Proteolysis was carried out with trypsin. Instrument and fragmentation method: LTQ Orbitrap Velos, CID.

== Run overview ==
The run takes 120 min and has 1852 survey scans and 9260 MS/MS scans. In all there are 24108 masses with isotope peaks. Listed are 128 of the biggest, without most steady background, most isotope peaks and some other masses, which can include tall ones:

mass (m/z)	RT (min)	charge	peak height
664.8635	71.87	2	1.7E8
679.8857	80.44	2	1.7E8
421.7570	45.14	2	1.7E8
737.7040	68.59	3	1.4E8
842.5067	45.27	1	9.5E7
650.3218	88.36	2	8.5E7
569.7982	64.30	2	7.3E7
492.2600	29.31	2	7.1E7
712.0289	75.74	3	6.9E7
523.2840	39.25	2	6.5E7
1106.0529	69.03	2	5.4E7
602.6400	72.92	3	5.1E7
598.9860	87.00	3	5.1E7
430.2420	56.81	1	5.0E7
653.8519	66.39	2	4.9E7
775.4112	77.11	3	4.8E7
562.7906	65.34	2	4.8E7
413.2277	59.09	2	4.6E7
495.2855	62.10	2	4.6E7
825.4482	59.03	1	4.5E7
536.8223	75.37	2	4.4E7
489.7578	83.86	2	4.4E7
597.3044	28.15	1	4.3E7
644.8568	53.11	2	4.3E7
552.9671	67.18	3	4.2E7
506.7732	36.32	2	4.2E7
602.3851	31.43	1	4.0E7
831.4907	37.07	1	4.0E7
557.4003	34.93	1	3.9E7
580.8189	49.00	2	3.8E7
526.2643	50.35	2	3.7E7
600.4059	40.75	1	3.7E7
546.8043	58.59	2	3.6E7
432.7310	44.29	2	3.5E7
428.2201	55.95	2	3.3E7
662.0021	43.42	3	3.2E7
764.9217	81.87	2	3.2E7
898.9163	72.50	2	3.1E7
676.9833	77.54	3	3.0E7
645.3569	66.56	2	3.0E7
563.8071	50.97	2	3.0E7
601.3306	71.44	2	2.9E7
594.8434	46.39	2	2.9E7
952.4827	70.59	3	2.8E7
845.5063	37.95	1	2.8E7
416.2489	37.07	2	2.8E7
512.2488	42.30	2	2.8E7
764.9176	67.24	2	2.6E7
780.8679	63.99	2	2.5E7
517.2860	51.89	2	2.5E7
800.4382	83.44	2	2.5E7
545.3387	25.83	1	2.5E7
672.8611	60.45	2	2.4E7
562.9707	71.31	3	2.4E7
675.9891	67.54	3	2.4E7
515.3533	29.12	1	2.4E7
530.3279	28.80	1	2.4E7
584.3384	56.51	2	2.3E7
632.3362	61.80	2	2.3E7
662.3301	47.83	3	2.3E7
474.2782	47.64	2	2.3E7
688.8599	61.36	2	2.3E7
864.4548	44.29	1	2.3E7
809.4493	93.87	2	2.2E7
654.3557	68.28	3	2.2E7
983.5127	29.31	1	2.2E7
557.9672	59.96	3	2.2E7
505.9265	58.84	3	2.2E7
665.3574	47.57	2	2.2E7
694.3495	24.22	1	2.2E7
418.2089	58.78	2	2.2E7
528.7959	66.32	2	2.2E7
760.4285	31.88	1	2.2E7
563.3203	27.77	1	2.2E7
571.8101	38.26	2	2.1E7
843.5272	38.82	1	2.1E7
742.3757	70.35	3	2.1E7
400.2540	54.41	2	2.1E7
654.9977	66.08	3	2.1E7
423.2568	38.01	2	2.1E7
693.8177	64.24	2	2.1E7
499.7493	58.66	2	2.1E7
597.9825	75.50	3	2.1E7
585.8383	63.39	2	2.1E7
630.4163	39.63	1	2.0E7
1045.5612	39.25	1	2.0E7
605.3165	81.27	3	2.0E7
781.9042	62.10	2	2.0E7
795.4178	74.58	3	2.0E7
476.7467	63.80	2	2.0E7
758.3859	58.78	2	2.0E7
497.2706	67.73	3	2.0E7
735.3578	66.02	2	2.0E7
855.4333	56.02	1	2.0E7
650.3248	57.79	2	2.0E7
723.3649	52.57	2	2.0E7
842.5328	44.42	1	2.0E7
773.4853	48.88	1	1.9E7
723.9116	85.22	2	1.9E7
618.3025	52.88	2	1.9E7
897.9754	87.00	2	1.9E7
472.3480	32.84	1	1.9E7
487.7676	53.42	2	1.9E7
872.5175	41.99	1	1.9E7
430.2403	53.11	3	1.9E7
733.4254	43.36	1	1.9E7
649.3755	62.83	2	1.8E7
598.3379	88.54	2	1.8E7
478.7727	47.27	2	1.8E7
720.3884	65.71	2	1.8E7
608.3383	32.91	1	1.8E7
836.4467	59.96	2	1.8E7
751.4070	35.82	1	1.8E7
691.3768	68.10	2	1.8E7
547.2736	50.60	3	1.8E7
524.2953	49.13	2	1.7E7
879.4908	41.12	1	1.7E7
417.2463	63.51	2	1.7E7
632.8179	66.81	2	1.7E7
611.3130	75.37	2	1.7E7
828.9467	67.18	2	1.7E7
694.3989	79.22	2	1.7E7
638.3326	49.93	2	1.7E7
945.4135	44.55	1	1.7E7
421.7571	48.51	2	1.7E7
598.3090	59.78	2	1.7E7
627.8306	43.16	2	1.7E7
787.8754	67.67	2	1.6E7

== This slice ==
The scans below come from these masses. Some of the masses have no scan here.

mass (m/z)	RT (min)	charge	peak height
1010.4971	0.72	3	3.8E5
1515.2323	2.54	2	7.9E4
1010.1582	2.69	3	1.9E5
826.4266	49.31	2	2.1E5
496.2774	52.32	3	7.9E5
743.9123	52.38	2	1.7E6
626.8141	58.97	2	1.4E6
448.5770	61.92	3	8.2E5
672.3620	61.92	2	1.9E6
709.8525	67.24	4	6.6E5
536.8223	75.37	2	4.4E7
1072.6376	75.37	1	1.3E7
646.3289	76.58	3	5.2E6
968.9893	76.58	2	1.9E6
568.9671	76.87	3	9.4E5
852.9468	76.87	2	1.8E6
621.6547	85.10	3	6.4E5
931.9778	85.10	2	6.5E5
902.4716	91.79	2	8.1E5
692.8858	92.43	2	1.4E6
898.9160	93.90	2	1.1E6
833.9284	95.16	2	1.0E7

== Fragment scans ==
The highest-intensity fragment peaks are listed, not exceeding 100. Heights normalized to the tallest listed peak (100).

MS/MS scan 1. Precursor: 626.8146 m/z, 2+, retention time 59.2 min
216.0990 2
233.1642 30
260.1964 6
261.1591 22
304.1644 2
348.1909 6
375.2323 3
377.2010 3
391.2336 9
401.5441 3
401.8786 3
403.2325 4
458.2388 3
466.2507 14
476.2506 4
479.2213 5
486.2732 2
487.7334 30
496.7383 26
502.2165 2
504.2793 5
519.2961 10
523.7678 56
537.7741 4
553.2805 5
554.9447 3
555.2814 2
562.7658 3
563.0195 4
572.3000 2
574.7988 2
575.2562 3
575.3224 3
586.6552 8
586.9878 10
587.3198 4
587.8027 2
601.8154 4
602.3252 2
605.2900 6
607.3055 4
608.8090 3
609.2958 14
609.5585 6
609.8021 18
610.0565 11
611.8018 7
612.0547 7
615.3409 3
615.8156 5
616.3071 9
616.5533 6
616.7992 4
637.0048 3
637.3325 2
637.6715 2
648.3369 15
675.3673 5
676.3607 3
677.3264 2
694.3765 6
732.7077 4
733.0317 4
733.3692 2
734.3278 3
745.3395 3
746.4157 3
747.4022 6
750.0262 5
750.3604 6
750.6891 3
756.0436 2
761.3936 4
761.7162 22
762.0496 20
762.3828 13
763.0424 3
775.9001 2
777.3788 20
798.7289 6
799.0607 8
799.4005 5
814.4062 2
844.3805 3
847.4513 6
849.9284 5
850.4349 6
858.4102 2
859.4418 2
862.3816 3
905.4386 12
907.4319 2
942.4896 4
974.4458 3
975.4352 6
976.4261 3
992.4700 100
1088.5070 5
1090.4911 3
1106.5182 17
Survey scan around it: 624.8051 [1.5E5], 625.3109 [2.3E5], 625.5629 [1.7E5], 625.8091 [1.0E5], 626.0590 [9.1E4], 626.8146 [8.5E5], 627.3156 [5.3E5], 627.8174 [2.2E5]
Putative peptide: FLSQEEQMLK [secure]
Fragment annotation:
  992.4700 y8
  487.7334 y8-H2O 2+
  233.1642 a2
  496.7383 y8 2+
  261.1591 b2
  777.3788 y6
  1106.5182 b9
  648.3369 y5
  905.4386 y7
  519.2961 y4
  391.2336 y3
  260.1964 y2
  348.1909 b3
  605.2900 b5
  553.2805 y9 2+
  1088.5070 b9-H2O
  476.2506 b4
  734.3278 b6
  844.3805 b7-H2O
  458.2388 b4-H2O
  216.0990 internal SQ

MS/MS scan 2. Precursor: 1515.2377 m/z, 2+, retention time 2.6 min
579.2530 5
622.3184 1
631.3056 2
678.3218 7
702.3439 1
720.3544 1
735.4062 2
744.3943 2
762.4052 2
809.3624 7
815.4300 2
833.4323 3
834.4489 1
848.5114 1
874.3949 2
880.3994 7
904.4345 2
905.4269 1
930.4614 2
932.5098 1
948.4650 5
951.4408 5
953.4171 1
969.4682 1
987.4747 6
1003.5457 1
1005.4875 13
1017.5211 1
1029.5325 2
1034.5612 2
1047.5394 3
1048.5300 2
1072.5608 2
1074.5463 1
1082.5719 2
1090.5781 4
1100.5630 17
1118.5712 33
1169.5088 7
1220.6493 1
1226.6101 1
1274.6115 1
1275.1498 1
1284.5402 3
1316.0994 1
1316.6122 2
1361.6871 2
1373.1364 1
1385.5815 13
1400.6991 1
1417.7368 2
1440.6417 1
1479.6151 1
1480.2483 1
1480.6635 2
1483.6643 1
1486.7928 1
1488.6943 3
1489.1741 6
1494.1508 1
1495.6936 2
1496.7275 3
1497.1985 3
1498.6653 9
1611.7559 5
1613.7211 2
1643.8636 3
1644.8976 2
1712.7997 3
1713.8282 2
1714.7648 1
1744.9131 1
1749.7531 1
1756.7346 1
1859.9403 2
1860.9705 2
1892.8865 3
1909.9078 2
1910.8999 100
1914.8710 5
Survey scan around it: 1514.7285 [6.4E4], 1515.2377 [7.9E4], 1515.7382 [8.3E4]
Putative peptide: LTAYELAADGIPTTLITDSMAAMVMSQ[Deamidated]GR via the M+1 peak [probable]
Fragment annotation:
  1910.8999 y18
  1118.5712 b11
  1100.5630 b11-H2O
  1005.4875 b10
  1385.5815 y13
  1498.6653 y14
  880.3994 y8
  809.3624 y7
  678.3218 y6
  1169.5088 y11
  987.4747 b10-H2O
  951.4408 y9
  1611.7559 y15
  948.4650 b9
  579.2530 y5
  1090.5781 a11
  1284.5402 y12
  1712.7997 y16
  1892.8865 y18-H2O
  833.4323 b8
  930.4614 b9-H2O
  1480.6635 y14-H2O
  762.4052 b7
  815.4300 b8-H2O
  744.3943 b7-H2O

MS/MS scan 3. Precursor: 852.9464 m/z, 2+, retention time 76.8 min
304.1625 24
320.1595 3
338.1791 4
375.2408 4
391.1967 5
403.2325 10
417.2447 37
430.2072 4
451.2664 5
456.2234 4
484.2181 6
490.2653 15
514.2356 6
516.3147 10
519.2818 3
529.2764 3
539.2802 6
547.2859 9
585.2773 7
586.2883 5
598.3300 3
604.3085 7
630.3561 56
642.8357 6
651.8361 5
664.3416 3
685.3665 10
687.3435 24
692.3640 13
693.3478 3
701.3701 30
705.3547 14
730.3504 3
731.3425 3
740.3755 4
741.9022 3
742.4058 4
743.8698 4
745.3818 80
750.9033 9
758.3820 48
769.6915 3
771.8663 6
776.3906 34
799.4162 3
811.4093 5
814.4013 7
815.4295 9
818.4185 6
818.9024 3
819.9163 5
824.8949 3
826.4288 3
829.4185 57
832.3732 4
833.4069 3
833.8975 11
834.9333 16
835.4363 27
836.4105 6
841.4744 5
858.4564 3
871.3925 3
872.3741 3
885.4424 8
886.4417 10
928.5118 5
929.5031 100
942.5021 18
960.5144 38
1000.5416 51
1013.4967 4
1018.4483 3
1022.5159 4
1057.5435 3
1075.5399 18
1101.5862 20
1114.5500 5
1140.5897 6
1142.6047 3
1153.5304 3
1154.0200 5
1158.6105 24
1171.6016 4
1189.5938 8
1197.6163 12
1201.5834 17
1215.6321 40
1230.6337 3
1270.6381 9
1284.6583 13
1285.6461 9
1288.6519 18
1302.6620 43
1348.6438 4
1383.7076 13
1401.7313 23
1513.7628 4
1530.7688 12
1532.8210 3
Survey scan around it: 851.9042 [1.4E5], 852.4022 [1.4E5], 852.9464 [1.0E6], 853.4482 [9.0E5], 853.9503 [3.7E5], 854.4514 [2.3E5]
Putative peptide: GFVVSGGTAALDNVIER [secure]
Fragment annotation:
  929.5031 y8
  745.3818 y6
  829.4185 b10-H2O
  630.3561 y5
  1000.5416 y9
  758.3820 b9-H2O
  1302.6620 y13
  1215.6321 y12
  960.5144 b11
  417.2447 y3
  776.3906 b9
  701.3701 y14 2+
  687.3435 b8-H2O
  1158.6105 y11
  304.1625 b3
  1401.7313 b15
  1101.5862 y10
  1075.5399 b12
  942.5021 b11-H2O
  1288.6519 b14
  490.2653 b5
  705.3547 b8
  692.3640 y14-H2O 2+
  1284.6583 y13-H2O
  1530.7688 b16
  1197.6163 y12-H2O
  403.2325 b4
  516.3147 y4
  815.4295 y16-H2O 2+
  750.9033 y15 2+
  547.2859 b6
  1285.6461 y13-NH3
  1270.6381 b14-H2O
  604.3085 b7
  1140.5897 y11-H2O
  642.8357 y13-H2O 2+
  651.8361 y13 2+
  375.2408 a4
  1513.7628 b16-NH3
  742.4058 y15-H2O 2+ M+1
  741.9022 y15-H2O 2+
  529.2764 b6-H2O

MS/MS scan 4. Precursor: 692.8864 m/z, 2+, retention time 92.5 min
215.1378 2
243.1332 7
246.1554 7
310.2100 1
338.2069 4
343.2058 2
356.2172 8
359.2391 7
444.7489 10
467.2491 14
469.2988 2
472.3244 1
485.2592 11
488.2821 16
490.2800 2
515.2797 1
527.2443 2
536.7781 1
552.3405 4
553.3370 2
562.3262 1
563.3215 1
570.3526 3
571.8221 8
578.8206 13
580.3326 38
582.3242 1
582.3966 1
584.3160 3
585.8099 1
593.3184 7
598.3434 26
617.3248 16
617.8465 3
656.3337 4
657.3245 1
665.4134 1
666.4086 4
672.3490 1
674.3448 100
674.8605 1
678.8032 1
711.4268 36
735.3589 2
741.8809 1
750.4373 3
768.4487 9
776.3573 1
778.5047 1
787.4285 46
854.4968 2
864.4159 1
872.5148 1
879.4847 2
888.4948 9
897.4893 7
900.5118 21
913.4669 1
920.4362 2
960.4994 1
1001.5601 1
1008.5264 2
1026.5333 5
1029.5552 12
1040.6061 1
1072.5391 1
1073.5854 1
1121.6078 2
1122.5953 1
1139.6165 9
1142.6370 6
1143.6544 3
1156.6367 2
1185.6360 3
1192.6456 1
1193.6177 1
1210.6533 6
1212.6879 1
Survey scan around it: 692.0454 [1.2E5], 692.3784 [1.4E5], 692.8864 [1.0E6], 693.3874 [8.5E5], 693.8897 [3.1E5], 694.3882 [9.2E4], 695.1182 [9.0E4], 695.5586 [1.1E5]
Putative peptide: ELLEILGEEIAR [secure]
Fragment annotation:
  674.3448 y6
  787.4285 y7
  580.3326 b5-H2O
  711.4268 b6
  598.3434 b5
  900.5118 y8
  488.2821 y4
  617.3248 y5
  467.2491 b4-H2O
  1029.5552 y9
  485.2592 b4
  1139.6165 b10
  768.4487 b7
  571.8221 y10 2+
  356.2172 b3
  897.4893 b8
  359.2391 y3
  246.1554 y2
  243.1332 b2
  1210.6533 b11
  1142.6370 y10
  1026.5333 b9
  338.2069 b3-H2O
  656.3337 y6-H2O
  570.3526 a5
  750.4373 b7-H2O
  469.2988 internal LLEI
  879.4847 b8-H2O
  1121.6078 b10-H2O
  215.1378 a2
  1008.5264 b9-H2O
  1192.6456 b11-H2O
  515.2797 y9 2+
  657.3245 y6-NH3

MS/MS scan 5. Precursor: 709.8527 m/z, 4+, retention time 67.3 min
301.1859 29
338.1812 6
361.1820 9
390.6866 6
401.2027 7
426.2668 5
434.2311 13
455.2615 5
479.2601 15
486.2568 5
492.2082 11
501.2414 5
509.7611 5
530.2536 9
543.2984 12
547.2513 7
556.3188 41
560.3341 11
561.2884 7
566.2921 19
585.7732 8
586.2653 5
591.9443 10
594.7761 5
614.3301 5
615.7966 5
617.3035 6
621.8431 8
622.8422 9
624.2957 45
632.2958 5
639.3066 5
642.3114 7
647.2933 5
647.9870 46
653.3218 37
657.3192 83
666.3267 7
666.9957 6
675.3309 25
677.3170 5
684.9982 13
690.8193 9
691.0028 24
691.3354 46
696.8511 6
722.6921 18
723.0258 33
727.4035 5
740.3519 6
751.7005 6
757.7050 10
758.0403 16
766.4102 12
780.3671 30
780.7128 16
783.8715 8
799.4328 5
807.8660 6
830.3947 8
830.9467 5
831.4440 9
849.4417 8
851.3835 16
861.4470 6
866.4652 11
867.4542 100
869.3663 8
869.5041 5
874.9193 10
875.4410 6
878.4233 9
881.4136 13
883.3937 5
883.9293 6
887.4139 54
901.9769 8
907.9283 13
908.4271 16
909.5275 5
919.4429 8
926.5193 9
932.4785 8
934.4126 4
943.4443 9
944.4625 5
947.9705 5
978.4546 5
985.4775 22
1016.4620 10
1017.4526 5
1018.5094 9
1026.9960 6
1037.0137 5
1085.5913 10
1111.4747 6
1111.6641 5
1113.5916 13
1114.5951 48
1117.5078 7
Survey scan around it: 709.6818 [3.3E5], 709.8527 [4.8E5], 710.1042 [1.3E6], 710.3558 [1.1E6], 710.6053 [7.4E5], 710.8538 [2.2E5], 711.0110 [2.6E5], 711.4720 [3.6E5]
Putative peptide: VGDKAPDFTLEDQDKNPVTLSSFQGK [probable]
Fragment annotation:
  867.4542 y8
  657.3192 b18 3+
  887.4139 b16 2+
  691.3354 b19 3+ M+1
  624.2957 b17 3+
  653.3218 y6
  691.0028 b19 3+
  985.4775 b18 2+
  566.2921 y5
  758.0403 b21 3+ M+1
  479.2601 y4
  434.2311 y8 2+
  766.4102 y7
  591.9443 b16 3+
  757.7050 b21 3+
  878.4233 b24 3+
  849.4417 y8-H2O
  830.3947 b8
  1026.9960 b19-H2O 2+
  944.4625 y17-H2O 2+

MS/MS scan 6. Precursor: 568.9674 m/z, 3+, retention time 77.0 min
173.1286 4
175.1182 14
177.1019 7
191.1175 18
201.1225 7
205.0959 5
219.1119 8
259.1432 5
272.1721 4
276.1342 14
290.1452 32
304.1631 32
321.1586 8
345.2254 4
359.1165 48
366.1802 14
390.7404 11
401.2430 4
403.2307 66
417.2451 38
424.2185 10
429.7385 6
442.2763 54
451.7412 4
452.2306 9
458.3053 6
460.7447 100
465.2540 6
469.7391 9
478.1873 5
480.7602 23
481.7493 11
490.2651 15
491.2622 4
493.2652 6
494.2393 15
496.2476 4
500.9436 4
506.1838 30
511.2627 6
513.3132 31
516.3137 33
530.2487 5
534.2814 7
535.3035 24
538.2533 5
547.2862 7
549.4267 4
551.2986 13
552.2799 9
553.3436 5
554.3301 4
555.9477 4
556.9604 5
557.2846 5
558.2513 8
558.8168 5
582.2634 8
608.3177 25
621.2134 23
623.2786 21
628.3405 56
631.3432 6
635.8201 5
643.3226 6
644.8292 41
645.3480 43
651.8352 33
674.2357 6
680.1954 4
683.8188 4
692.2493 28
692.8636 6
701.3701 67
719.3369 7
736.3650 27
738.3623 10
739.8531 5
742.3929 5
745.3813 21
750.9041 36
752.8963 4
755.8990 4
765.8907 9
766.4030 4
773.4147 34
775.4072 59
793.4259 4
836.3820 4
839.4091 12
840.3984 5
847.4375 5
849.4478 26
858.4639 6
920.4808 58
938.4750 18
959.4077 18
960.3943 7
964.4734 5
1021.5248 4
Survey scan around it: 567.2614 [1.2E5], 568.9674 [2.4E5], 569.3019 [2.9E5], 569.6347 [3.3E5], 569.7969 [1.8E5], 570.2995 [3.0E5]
The same neutral mass as scan 3, in a different charge state and at about the same time. Shared peaks include scan 3's b5, b6, y3, y4, y6, y13 2+, y14 2+ and y15 2+.
Putative peptide: GFVVSGGTAALDNVIER [secure]
Fragment annotation:
  701.3701 y14 2+
  403.2307 b4
  417.2451 y3
  750.9041 y15 2+
  516.3137 y4
  651.8352 y13 2+
  304.1631 b3
  608.3177 y12 2+
  745.3813 y6
  490.2651 b5
  175.1182 y1
  551.2986 y10 2+
  547.2862 b6
  177.1019 a2
  429.7385 y7 2+
  692.8636 y14-NH3 2+
  465.2540 y8 2+
  858.4639 y7
  643.3226 y13-NH3 2+
  847.4375 b10
  205.0959 b2
  742.3929 y15-NH3 2+

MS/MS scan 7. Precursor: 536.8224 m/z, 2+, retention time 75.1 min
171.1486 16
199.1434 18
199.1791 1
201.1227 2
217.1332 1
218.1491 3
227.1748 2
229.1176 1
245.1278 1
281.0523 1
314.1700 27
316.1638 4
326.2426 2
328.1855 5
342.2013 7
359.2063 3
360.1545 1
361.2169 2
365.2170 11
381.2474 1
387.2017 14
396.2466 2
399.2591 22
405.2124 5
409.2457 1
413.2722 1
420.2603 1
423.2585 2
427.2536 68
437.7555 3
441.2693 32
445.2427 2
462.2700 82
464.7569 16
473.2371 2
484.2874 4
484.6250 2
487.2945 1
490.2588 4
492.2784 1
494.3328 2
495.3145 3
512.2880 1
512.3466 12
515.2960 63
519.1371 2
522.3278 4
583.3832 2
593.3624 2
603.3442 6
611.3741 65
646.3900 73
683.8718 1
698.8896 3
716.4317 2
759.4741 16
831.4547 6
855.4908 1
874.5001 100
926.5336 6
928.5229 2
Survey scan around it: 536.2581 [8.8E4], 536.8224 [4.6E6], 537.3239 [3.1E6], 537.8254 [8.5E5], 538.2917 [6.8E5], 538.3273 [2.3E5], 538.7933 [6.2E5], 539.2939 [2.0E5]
Putative peptide: VVDLIAPFAK [secure]
Fragment annotation:
  874.5001 y8
  462.2700 y4
  646.3900 y6
  427.2536 b4
  611.3741 b6
  441.2693 internal VDLI
  314.1700 b3
  399.2591 a4
  199.1434 b2
  171.1486 a2
  759.4741 y7
  387.2017 internal APFA
  365.2170 y3
  342.2013 internal DLI
  926.5336 b9
  328.1855 internal VDL
  316.1638 internal APF
  522.3278 b5-H2O
  218.1491 y2
  437.7555 y8 2+
  583.3832 a6
  201.1227 y2-NH3
  227.1748 internal LI
  593.3624 b6-H2O
  445.2427 y4-NH3
  199.1791 internal LI-CO
  409.2457 b4-H2O
  229.1176 internal DL
  855.4908 b8
  217.1332 internal PF-CO
  245.1278 internal PF

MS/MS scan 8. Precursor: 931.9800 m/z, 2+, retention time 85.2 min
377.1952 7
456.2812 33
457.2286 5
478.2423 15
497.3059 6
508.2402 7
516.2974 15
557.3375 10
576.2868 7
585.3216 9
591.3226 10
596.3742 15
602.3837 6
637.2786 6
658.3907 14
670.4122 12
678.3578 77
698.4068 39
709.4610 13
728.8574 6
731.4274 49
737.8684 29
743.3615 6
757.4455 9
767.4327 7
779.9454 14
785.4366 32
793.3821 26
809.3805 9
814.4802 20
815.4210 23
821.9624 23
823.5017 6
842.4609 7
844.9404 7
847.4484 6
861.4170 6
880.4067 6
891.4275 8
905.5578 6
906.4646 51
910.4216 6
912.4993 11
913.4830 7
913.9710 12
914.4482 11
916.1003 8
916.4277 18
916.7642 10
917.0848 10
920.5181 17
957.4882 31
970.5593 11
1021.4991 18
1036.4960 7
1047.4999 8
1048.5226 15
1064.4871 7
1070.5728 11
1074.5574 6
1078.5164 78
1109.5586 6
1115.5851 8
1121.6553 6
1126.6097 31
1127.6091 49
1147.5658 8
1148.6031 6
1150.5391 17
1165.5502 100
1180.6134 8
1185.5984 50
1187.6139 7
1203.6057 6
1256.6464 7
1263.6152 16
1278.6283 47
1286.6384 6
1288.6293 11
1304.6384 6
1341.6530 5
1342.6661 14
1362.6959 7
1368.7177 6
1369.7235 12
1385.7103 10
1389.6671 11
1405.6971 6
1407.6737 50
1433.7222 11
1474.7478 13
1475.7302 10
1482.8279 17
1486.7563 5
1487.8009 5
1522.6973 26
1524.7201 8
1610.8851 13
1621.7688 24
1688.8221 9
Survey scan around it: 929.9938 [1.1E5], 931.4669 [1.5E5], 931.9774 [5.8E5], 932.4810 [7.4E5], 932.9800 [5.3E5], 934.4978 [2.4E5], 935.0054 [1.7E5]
Putative peptide: KIVDELSGDLDSLTAMR [secure]
Fragment annotation:
  1165.5502 y11
  1078.5164 y10
  678.3578 y6
  906.4646 y8
  1407.6737 y13
  1185.5984 b11
  1278.6283 y12
  698.4068 b6
  456.2812 b4
  785.4366 b7
  957.4882 b9
  1522.6973 y14
  793.3821 y7
  1621.7688 y15
  1021.4991 y9
  478.2423 y4
  670.4122 a6
  1070.5728 b10
  1389.6671 y13-H2O
  1385.7103 b13
  591.3226 y5
  757.4455 a7
  1688.8221 b16
  585.3216 b5
  377.1952 y3
  767.4327 b7-H2O
  842.4609 b8
  457.2286 internal IVDE
  1486.7563 b14

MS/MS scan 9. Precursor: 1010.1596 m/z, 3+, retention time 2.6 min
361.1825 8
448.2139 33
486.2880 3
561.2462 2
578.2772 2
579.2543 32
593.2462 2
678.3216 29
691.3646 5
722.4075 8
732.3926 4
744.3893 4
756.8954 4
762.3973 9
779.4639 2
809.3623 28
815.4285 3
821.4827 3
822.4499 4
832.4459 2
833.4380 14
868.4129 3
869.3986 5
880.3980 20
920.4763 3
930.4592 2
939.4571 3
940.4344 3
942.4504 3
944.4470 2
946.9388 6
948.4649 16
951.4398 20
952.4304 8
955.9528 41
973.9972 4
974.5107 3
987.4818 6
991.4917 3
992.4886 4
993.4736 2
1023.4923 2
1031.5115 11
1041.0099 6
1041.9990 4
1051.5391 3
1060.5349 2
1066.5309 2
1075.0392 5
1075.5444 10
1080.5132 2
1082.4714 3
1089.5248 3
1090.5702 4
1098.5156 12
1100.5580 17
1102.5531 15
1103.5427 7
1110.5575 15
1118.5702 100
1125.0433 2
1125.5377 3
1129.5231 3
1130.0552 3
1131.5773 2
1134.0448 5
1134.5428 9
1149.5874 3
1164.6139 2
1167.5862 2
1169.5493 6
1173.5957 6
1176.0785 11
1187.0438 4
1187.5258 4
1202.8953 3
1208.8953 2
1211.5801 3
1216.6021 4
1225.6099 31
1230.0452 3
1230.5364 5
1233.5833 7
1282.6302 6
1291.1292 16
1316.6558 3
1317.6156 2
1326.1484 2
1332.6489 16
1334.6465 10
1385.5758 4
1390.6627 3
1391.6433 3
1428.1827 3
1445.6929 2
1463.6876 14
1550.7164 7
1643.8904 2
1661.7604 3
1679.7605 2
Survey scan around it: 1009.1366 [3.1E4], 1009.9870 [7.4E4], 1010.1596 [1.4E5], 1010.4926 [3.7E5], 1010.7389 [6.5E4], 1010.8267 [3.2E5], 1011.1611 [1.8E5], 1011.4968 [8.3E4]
Putative peptide: LTAYELAADGIPTTLITDSMAAMVMSQ[Deamidated]GR [probable]
Fragment annotation:
  1118.5702 b11
  955.9528 y18 2+
  448.2139 y4
  579.2543 y5
  678.3216 y6
  809.3623 y7
  880.3980 y8
  951.4398 y9
  1100.5580 b11-H2O
  948.4649 b9
  833.4380 b8
  1098.5156 y21 2+
  1134.5428 y22 2+ M+1
  762.3973 b7
  361.1825 y3
  1041.0099 y20 2+
  946.9388 y18-H2O 2+
  987.4818 b10-H2O
  1169.5493 y23 2+
  1134.0448 y22 2+
  691.3646 b6
  1385.5758 y13
  1090.5702 a11
  744.3893 b7-H2O
  815.4285 b8-H2O
  1125.5377 y22-H2O 2+ M+1
  1082.4714 y10
  1316.6558 b13
  1089.5248 y21-H2O 2+
  920.4763 a9
  561.2462 y5-H2O
  1643.8904 b16
  930.4592 b9-H2O
  578.2772 b5
  1125.0433 y22-H2O 2+

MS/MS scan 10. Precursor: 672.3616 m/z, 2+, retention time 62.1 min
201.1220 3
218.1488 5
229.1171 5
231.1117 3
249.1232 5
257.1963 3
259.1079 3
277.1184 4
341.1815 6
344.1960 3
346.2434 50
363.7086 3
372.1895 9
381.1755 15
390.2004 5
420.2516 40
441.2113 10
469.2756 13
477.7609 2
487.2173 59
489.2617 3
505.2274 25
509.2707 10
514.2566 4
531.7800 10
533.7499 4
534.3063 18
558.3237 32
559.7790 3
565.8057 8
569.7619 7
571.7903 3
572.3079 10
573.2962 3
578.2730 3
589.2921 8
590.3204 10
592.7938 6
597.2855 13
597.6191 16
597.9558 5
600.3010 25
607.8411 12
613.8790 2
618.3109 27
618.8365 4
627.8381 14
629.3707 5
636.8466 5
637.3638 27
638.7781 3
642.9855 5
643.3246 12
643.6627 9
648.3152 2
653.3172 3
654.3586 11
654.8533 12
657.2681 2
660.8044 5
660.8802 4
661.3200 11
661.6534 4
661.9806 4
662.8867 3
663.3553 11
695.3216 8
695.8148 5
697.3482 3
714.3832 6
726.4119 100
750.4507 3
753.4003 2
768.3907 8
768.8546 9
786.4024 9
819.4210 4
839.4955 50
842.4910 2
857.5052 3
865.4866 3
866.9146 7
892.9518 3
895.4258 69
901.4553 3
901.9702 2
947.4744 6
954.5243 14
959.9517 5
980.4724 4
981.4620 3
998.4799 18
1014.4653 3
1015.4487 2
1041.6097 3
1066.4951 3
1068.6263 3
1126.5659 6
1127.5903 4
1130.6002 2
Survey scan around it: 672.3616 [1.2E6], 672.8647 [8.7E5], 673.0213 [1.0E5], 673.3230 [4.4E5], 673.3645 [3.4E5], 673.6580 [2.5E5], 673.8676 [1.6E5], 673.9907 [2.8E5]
Putative peptide: EFLN[Deamidated]LPAPDKKA [secure]
Fragment annotation:
  726.4119 y7
  487.2173 b4-H2O
  839.4955 y8
  346.2434 y3
  420.2516 y8 2+
  558.3237 y5
  618.3109 b5
  637.3638 internal PAPDKK
  600.3010 b5-H2O
  505.2274 b4
  998.4799 b9
  534.3063 y10 2+
  381.1755 internal PAPD
  627.8381 b11 2+
  954.5243 y9
  469.2756 internal PDKK
  607.8411 y11 2+
  663.3553 precursor-H2O 2+
  509.2707 internal PAPDK
  590.3204 a5
  372.1895 b3-H2O
  786.4024 b7
  768.3907 b7-H2O
  341.1815 internal PDK
  1126.5659 b10
  229.1171 internal LN[Deamidated]
  249.1232 a2
  218.1488 y2
  390.2004 b3
  277.1184 b2
  618.8365 b11-H2O 2+
  980.4724 b9-H2O
  363.7086 y7 2+
  201.1220 y2-NH3
  697.3482 b6-H2O
  981.4620 b9-NH3
  257.1963 internal KK
  259.1079 b2-H2O
  477.7609 y9 2+

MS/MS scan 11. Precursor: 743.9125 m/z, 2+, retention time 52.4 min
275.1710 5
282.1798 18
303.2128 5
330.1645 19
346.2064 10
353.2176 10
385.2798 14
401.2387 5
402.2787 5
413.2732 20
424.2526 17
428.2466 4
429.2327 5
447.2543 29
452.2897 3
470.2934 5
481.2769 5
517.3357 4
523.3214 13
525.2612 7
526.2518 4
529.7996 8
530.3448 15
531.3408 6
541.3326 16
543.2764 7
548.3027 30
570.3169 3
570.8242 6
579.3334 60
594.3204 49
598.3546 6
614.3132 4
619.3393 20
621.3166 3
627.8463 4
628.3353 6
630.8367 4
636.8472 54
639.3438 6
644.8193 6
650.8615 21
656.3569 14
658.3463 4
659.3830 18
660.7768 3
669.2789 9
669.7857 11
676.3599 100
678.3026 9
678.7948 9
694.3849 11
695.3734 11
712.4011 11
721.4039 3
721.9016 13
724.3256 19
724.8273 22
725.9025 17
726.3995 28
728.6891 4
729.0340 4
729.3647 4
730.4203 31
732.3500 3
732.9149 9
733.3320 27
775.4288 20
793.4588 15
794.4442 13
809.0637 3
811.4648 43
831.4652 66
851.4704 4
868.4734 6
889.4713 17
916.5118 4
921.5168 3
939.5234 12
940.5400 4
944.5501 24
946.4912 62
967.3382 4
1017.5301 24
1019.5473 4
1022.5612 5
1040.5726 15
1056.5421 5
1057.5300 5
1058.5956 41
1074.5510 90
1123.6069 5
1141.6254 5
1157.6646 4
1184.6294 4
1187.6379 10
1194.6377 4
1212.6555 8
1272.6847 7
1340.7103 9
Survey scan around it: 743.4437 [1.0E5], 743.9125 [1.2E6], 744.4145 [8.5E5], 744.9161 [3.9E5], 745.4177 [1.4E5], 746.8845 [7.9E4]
Putative peptide: VSIIGAGNVGATTAQK [secure]
Fragment annotation:
  676.3599 y7
  1074.5510 y12
  946.4912 y10
  594.3204 y13 2+
  811.4648 b9
  548.3027 y5
  447.2543 y4
  1017.5301 y11
  650.8615 y14 2+
  413.2732 b4
  619.3393 y6
  775.4288 y8
  282.1798 b3-H2O
  889.4713 y9
  541.3326 b6
  1040.5726 b12
  793.4588 b9-H2O
  385.2798 a4
  794.4442 b9-NH3
  523.3214 b6-H2O
  939.5234 b11
  712.4011 b8
  694.3849 y15 2+
  695.3734 b8-NH3
  346.2064 y3
  1187.6379 y13
  1340.7103 b15
  1212.6555 b14
  598.3546 b7
  1022.5612 b12-H2O
  470.2934 b5
  1056.5421 y12-H2O
  1123.6069 b13-H2O
  1141.6254 b13
  275.1710 y2
  1057.5300 y12-NH3
  658.3463 y7-H2O
  1194.6377 b14-H2O
  921.5168 b11-H2O
  452.2897 b5-H2O

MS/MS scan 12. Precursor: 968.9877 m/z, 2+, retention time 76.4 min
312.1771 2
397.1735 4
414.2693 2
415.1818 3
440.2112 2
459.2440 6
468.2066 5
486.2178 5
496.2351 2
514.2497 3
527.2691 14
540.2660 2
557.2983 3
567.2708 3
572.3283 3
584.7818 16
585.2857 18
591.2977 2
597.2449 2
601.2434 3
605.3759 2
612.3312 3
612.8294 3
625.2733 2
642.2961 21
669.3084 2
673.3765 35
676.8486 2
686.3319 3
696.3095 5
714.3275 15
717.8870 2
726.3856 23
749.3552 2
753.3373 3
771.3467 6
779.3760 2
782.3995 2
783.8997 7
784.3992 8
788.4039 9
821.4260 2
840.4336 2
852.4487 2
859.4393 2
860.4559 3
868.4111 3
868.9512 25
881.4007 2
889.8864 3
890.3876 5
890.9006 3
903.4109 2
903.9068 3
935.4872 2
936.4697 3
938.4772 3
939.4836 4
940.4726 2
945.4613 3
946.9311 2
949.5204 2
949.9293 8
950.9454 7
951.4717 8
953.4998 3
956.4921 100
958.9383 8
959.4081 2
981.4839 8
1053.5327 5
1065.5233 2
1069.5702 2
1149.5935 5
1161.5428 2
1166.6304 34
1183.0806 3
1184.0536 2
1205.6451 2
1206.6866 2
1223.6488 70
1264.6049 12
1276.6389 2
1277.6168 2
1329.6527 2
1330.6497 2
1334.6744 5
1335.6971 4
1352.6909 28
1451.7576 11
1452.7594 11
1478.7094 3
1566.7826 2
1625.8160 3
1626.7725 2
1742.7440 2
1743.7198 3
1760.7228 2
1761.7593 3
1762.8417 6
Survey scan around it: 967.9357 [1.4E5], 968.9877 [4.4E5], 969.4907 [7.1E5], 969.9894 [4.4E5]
Putative peptide: AEGLDVEGPIPADTLFHR [secure]
Fragment annotation:
  956.4921 y8
  1223.6488 y11
  673.3765 y5
  1166.6304 y10
  1352.6909 y12
  868.9512 y16 2+
  726.3856 y13 2+
  585.2857 b6
  714.3275 b7
  1264.6049 b13
  1452.7594 y13 M+1
  1451.7576 y13
  788.4039 y6
  981.4839 b10
  784.3992 y14 2+ M+1
  783.8997 y14 2+
  1762.8417 b17
  459.2440 y3
  771.3467 b8
  1334.6744 y12-H2O
  486.2178 b5
  468.2066 b5-H2O
  696.3095 b7-H2O
  938.4772 y8-H2O
  612.8294 y11 2+ M+1
  1625.8160 b16
  753.3373 b8-H2O
  572.3283 y4
  415.1818 internal EGLD
  567.2708 b6-H2O
  868.4111 b9
  612.3312 y11 2+
  686.3319 a7
  1566.7826 y14
  859.4393 y7
  840.4336 y15 2+
  1205.6451 y11-H2O
  312.1771 y2
  1069.5702 y9
  676.8486 y12 2+

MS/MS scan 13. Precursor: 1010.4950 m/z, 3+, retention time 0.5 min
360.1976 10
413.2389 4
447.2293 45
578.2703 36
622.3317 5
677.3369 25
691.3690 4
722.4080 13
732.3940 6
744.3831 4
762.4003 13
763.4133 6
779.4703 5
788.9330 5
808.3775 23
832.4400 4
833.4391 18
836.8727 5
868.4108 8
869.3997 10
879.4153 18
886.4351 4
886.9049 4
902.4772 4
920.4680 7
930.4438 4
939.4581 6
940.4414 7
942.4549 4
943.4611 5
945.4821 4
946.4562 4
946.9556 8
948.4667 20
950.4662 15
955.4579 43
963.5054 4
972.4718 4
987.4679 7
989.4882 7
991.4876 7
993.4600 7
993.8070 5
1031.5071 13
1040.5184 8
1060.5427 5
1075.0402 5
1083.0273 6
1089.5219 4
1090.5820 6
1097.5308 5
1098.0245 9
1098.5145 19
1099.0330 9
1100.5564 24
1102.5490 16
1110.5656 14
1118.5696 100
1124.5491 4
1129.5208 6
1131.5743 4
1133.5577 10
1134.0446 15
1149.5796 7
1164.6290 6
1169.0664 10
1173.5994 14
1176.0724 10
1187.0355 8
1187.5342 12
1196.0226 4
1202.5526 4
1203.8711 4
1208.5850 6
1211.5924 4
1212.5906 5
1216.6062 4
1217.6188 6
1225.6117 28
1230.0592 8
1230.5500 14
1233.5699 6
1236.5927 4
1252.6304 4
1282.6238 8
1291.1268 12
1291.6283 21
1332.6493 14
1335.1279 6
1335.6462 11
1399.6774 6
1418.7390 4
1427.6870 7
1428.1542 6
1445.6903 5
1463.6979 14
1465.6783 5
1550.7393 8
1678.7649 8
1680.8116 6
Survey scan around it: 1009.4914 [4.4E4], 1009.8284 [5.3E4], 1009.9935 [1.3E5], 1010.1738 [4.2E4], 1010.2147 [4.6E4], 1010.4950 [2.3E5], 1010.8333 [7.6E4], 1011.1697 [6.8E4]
Putative peptide: LTAYELAADGIPTTLITDSMAAMVMSQGR via the M+2 peak [probable]
Fragment annotation:
  1118.5696 b11
  447.2293 y4
  955.4579 y18 2+
  578.2703 y5
  1225.6117 y24 2+
  677.3369 y6
  1100.5564 b11-H2O
  808.3775 y7
  948.4667 b9
  833.4391 b8
  879.4153 y8
  1031.5071 y20-H2O 2+
  762.4003 b7
  1169.0664 y23 2+
  360.1976 y3
  1098.0245 y21 2+
  946.9556 y18-NH3 2+
  1040.5184 y20 2+
  920.4680 a9
  987.4679 b10-H2O
  1090.5820 a11
  691.3690 b6
  946.4562 y18-H2O 2+
  1216.6062 y24-H2O 2+
  413.2389 internal IPTT
  1124.5491 y22-H2O 2+
  1089.5219 y21-NH3 2+
  744.3831 b7-H2O

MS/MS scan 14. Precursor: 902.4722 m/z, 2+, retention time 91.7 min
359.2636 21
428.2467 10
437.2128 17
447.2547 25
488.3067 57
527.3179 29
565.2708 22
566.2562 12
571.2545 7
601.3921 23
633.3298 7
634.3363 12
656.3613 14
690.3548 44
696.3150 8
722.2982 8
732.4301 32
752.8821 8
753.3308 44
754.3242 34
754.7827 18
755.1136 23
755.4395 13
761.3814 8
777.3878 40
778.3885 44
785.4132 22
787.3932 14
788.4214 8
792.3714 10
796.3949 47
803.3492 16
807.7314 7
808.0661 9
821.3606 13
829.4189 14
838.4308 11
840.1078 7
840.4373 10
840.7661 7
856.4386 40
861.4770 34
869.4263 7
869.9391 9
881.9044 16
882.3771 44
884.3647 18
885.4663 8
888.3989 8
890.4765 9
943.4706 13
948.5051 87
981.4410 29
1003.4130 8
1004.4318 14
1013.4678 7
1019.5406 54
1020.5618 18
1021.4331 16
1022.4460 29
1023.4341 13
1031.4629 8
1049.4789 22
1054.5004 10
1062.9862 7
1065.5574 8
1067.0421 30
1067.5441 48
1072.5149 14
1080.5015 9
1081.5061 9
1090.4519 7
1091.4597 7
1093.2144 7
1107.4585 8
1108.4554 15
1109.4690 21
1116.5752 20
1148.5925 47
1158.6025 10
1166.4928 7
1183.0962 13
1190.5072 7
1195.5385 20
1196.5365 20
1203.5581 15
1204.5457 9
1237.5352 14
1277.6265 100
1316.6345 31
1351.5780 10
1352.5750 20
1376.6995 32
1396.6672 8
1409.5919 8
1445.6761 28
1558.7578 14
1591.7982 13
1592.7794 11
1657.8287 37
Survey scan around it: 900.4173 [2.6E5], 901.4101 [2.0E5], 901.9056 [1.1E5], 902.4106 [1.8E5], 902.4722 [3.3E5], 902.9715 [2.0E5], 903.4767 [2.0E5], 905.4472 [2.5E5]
Putative peptide: unknown

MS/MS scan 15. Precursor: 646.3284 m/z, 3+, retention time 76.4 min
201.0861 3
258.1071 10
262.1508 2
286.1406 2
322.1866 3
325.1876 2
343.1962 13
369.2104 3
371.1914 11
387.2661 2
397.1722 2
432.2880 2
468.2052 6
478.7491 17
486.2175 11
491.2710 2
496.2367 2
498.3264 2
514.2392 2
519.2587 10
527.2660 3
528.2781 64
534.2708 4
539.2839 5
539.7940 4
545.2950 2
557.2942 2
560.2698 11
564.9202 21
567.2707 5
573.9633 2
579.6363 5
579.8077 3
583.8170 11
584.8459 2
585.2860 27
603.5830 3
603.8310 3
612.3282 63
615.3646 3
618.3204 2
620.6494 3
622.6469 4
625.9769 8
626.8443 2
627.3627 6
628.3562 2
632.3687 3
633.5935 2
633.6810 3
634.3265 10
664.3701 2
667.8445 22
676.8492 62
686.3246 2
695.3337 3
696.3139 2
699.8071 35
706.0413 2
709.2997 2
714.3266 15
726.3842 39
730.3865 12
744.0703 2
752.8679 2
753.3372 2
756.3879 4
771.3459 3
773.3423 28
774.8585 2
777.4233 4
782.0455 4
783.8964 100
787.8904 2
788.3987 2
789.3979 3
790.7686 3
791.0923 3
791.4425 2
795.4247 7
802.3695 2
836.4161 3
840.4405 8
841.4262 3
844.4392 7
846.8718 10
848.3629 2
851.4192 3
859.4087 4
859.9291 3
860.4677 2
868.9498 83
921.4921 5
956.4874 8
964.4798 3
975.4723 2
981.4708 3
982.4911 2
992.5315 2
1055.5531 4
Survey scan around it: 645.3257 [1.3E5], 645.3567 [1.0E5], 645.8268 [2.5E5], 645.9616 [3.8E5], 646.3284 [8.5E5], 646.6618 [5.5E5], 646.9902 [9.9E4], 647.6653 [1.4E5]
Same neutral mass as scan 12, at another charge and at about the same time. The peaks in common include that scan's y6, y8, y11 2+, y12 2+, y13 2+, y14 2+, y15 2+ and y16 2+.
Putative peptide: AEGLDVEGPIPADTLFHR [secure]
Fragment annotation:
  783.8964 y14 2+
  868.9498 y16 2+
  612.3282 y11 2+
  676.8492 y12 2+
  726.3842 y13 2+
  585.2860 b6
  667.8445 y12-H2O 2+
  478.7491 y8 2+
  714.3266 b7
  343.1962 a4
  486.2175 b5
  583.8170 y10 2+
  371.1914 b4
  258.1071 b3
  956.4874 y8
  840.4405 y15 2+
  468.2052 b5-H2O
  579.6363 y16 3+
  567.2707 b6-H2O
  622.6469 y17 3+
  201.0861 b2
  841.4262 y7-H2O
  771.3459 b8
  788.3987 y6
  286.1406 internal GLD
  696.3139 b7-H2O
  557.2942 a6
  753.3372 b8-H2O

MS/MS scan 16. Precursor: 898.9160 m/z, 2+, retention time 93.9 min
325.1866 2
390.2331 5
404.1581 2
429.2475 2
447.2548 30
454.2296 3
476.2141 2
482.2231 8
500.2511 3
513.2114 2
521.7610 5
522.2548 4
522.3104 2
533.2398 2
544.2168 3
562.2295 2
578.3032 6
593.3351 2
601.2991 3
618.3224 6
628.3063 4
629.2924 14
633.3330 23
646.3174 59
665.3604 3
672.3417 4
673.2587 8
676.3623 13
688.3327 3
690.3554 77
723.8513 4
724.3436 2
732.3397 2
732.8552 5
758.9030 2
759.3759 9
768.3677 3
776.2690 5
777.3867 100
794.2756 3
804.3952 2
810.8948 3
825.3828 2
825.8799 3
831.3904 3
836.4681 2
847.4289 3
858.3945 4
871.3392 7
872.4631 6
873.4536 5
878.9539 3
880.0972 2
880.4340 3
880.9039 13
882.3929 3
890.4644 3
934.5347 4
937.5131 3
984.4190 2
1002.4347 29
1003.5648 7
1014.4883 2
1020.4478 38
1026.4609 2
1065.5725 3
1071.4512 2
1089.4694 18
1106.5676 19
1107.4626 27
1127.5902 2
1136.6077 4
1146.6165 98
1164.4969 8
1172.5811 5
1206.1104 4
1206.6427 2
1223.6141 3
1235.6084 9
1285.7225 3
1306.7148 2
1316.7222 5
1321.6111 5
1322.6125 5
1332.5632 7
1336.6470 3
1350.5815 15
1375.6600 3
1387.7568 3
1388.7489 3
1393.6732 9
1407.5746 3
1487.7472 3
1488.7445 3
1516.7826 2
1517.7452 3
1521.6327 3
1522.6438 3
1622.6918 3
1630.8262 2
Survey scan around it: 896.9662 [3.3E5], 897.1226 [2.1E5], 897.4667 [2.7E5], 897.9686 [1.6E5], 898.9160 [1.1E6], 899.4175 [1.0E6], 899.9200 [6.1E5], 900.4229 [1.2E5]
Putative peptide: none found

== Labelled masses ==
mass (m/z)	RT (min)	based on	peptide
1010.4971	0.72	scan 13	LTAYELAADGIPTTLITDSMAAMVMSQGR via the M+2 peak
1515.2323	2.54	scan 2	LTAYELAADGIPTTLITDSMAAMVMSQ[Deamidated]GR via the M+1 peak
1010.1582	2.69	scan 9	LTAYELAADGIPTTLITDSMAAMVMSQ[Deamidated]GR
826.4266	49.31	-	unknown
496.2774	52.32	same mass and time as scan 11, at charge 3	VSIIGAGNVGATTAQK
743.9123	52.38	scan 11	VSIIGAGNVGATTAQK
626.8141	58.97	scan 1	FLSQEEQMLK
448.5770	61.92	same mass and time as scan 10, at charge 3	EFLN[Deamidated]LPAPDKKA
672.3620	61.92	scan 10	EFLN[Deamidated]LPAPDKKA
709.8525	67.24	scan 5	VGDKAPDFTLEDQDKNPVTLSSFQGK
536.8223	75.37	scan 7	VVDLIAPFAK
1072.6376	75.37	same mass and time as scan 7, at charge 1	VVDLIAPFAK
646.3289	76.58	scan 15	AEGLDVEGPIPADTLFHR
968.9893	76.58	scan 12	AEGLDVEGPIPADTLFHR
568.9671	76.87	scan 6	GFVVSGGTAALDNVIER
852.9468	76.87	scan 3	GFVVSGGTAALDNVIER
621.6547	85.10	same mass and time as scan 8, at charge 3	KIVDELSGDLDSLTAMR
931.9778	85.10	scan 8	KIVDELSGDLDSLTAMR
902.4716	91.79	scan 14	unknown
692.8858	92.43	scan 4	ELLEILGEEIAR
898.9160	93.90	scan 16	unknown
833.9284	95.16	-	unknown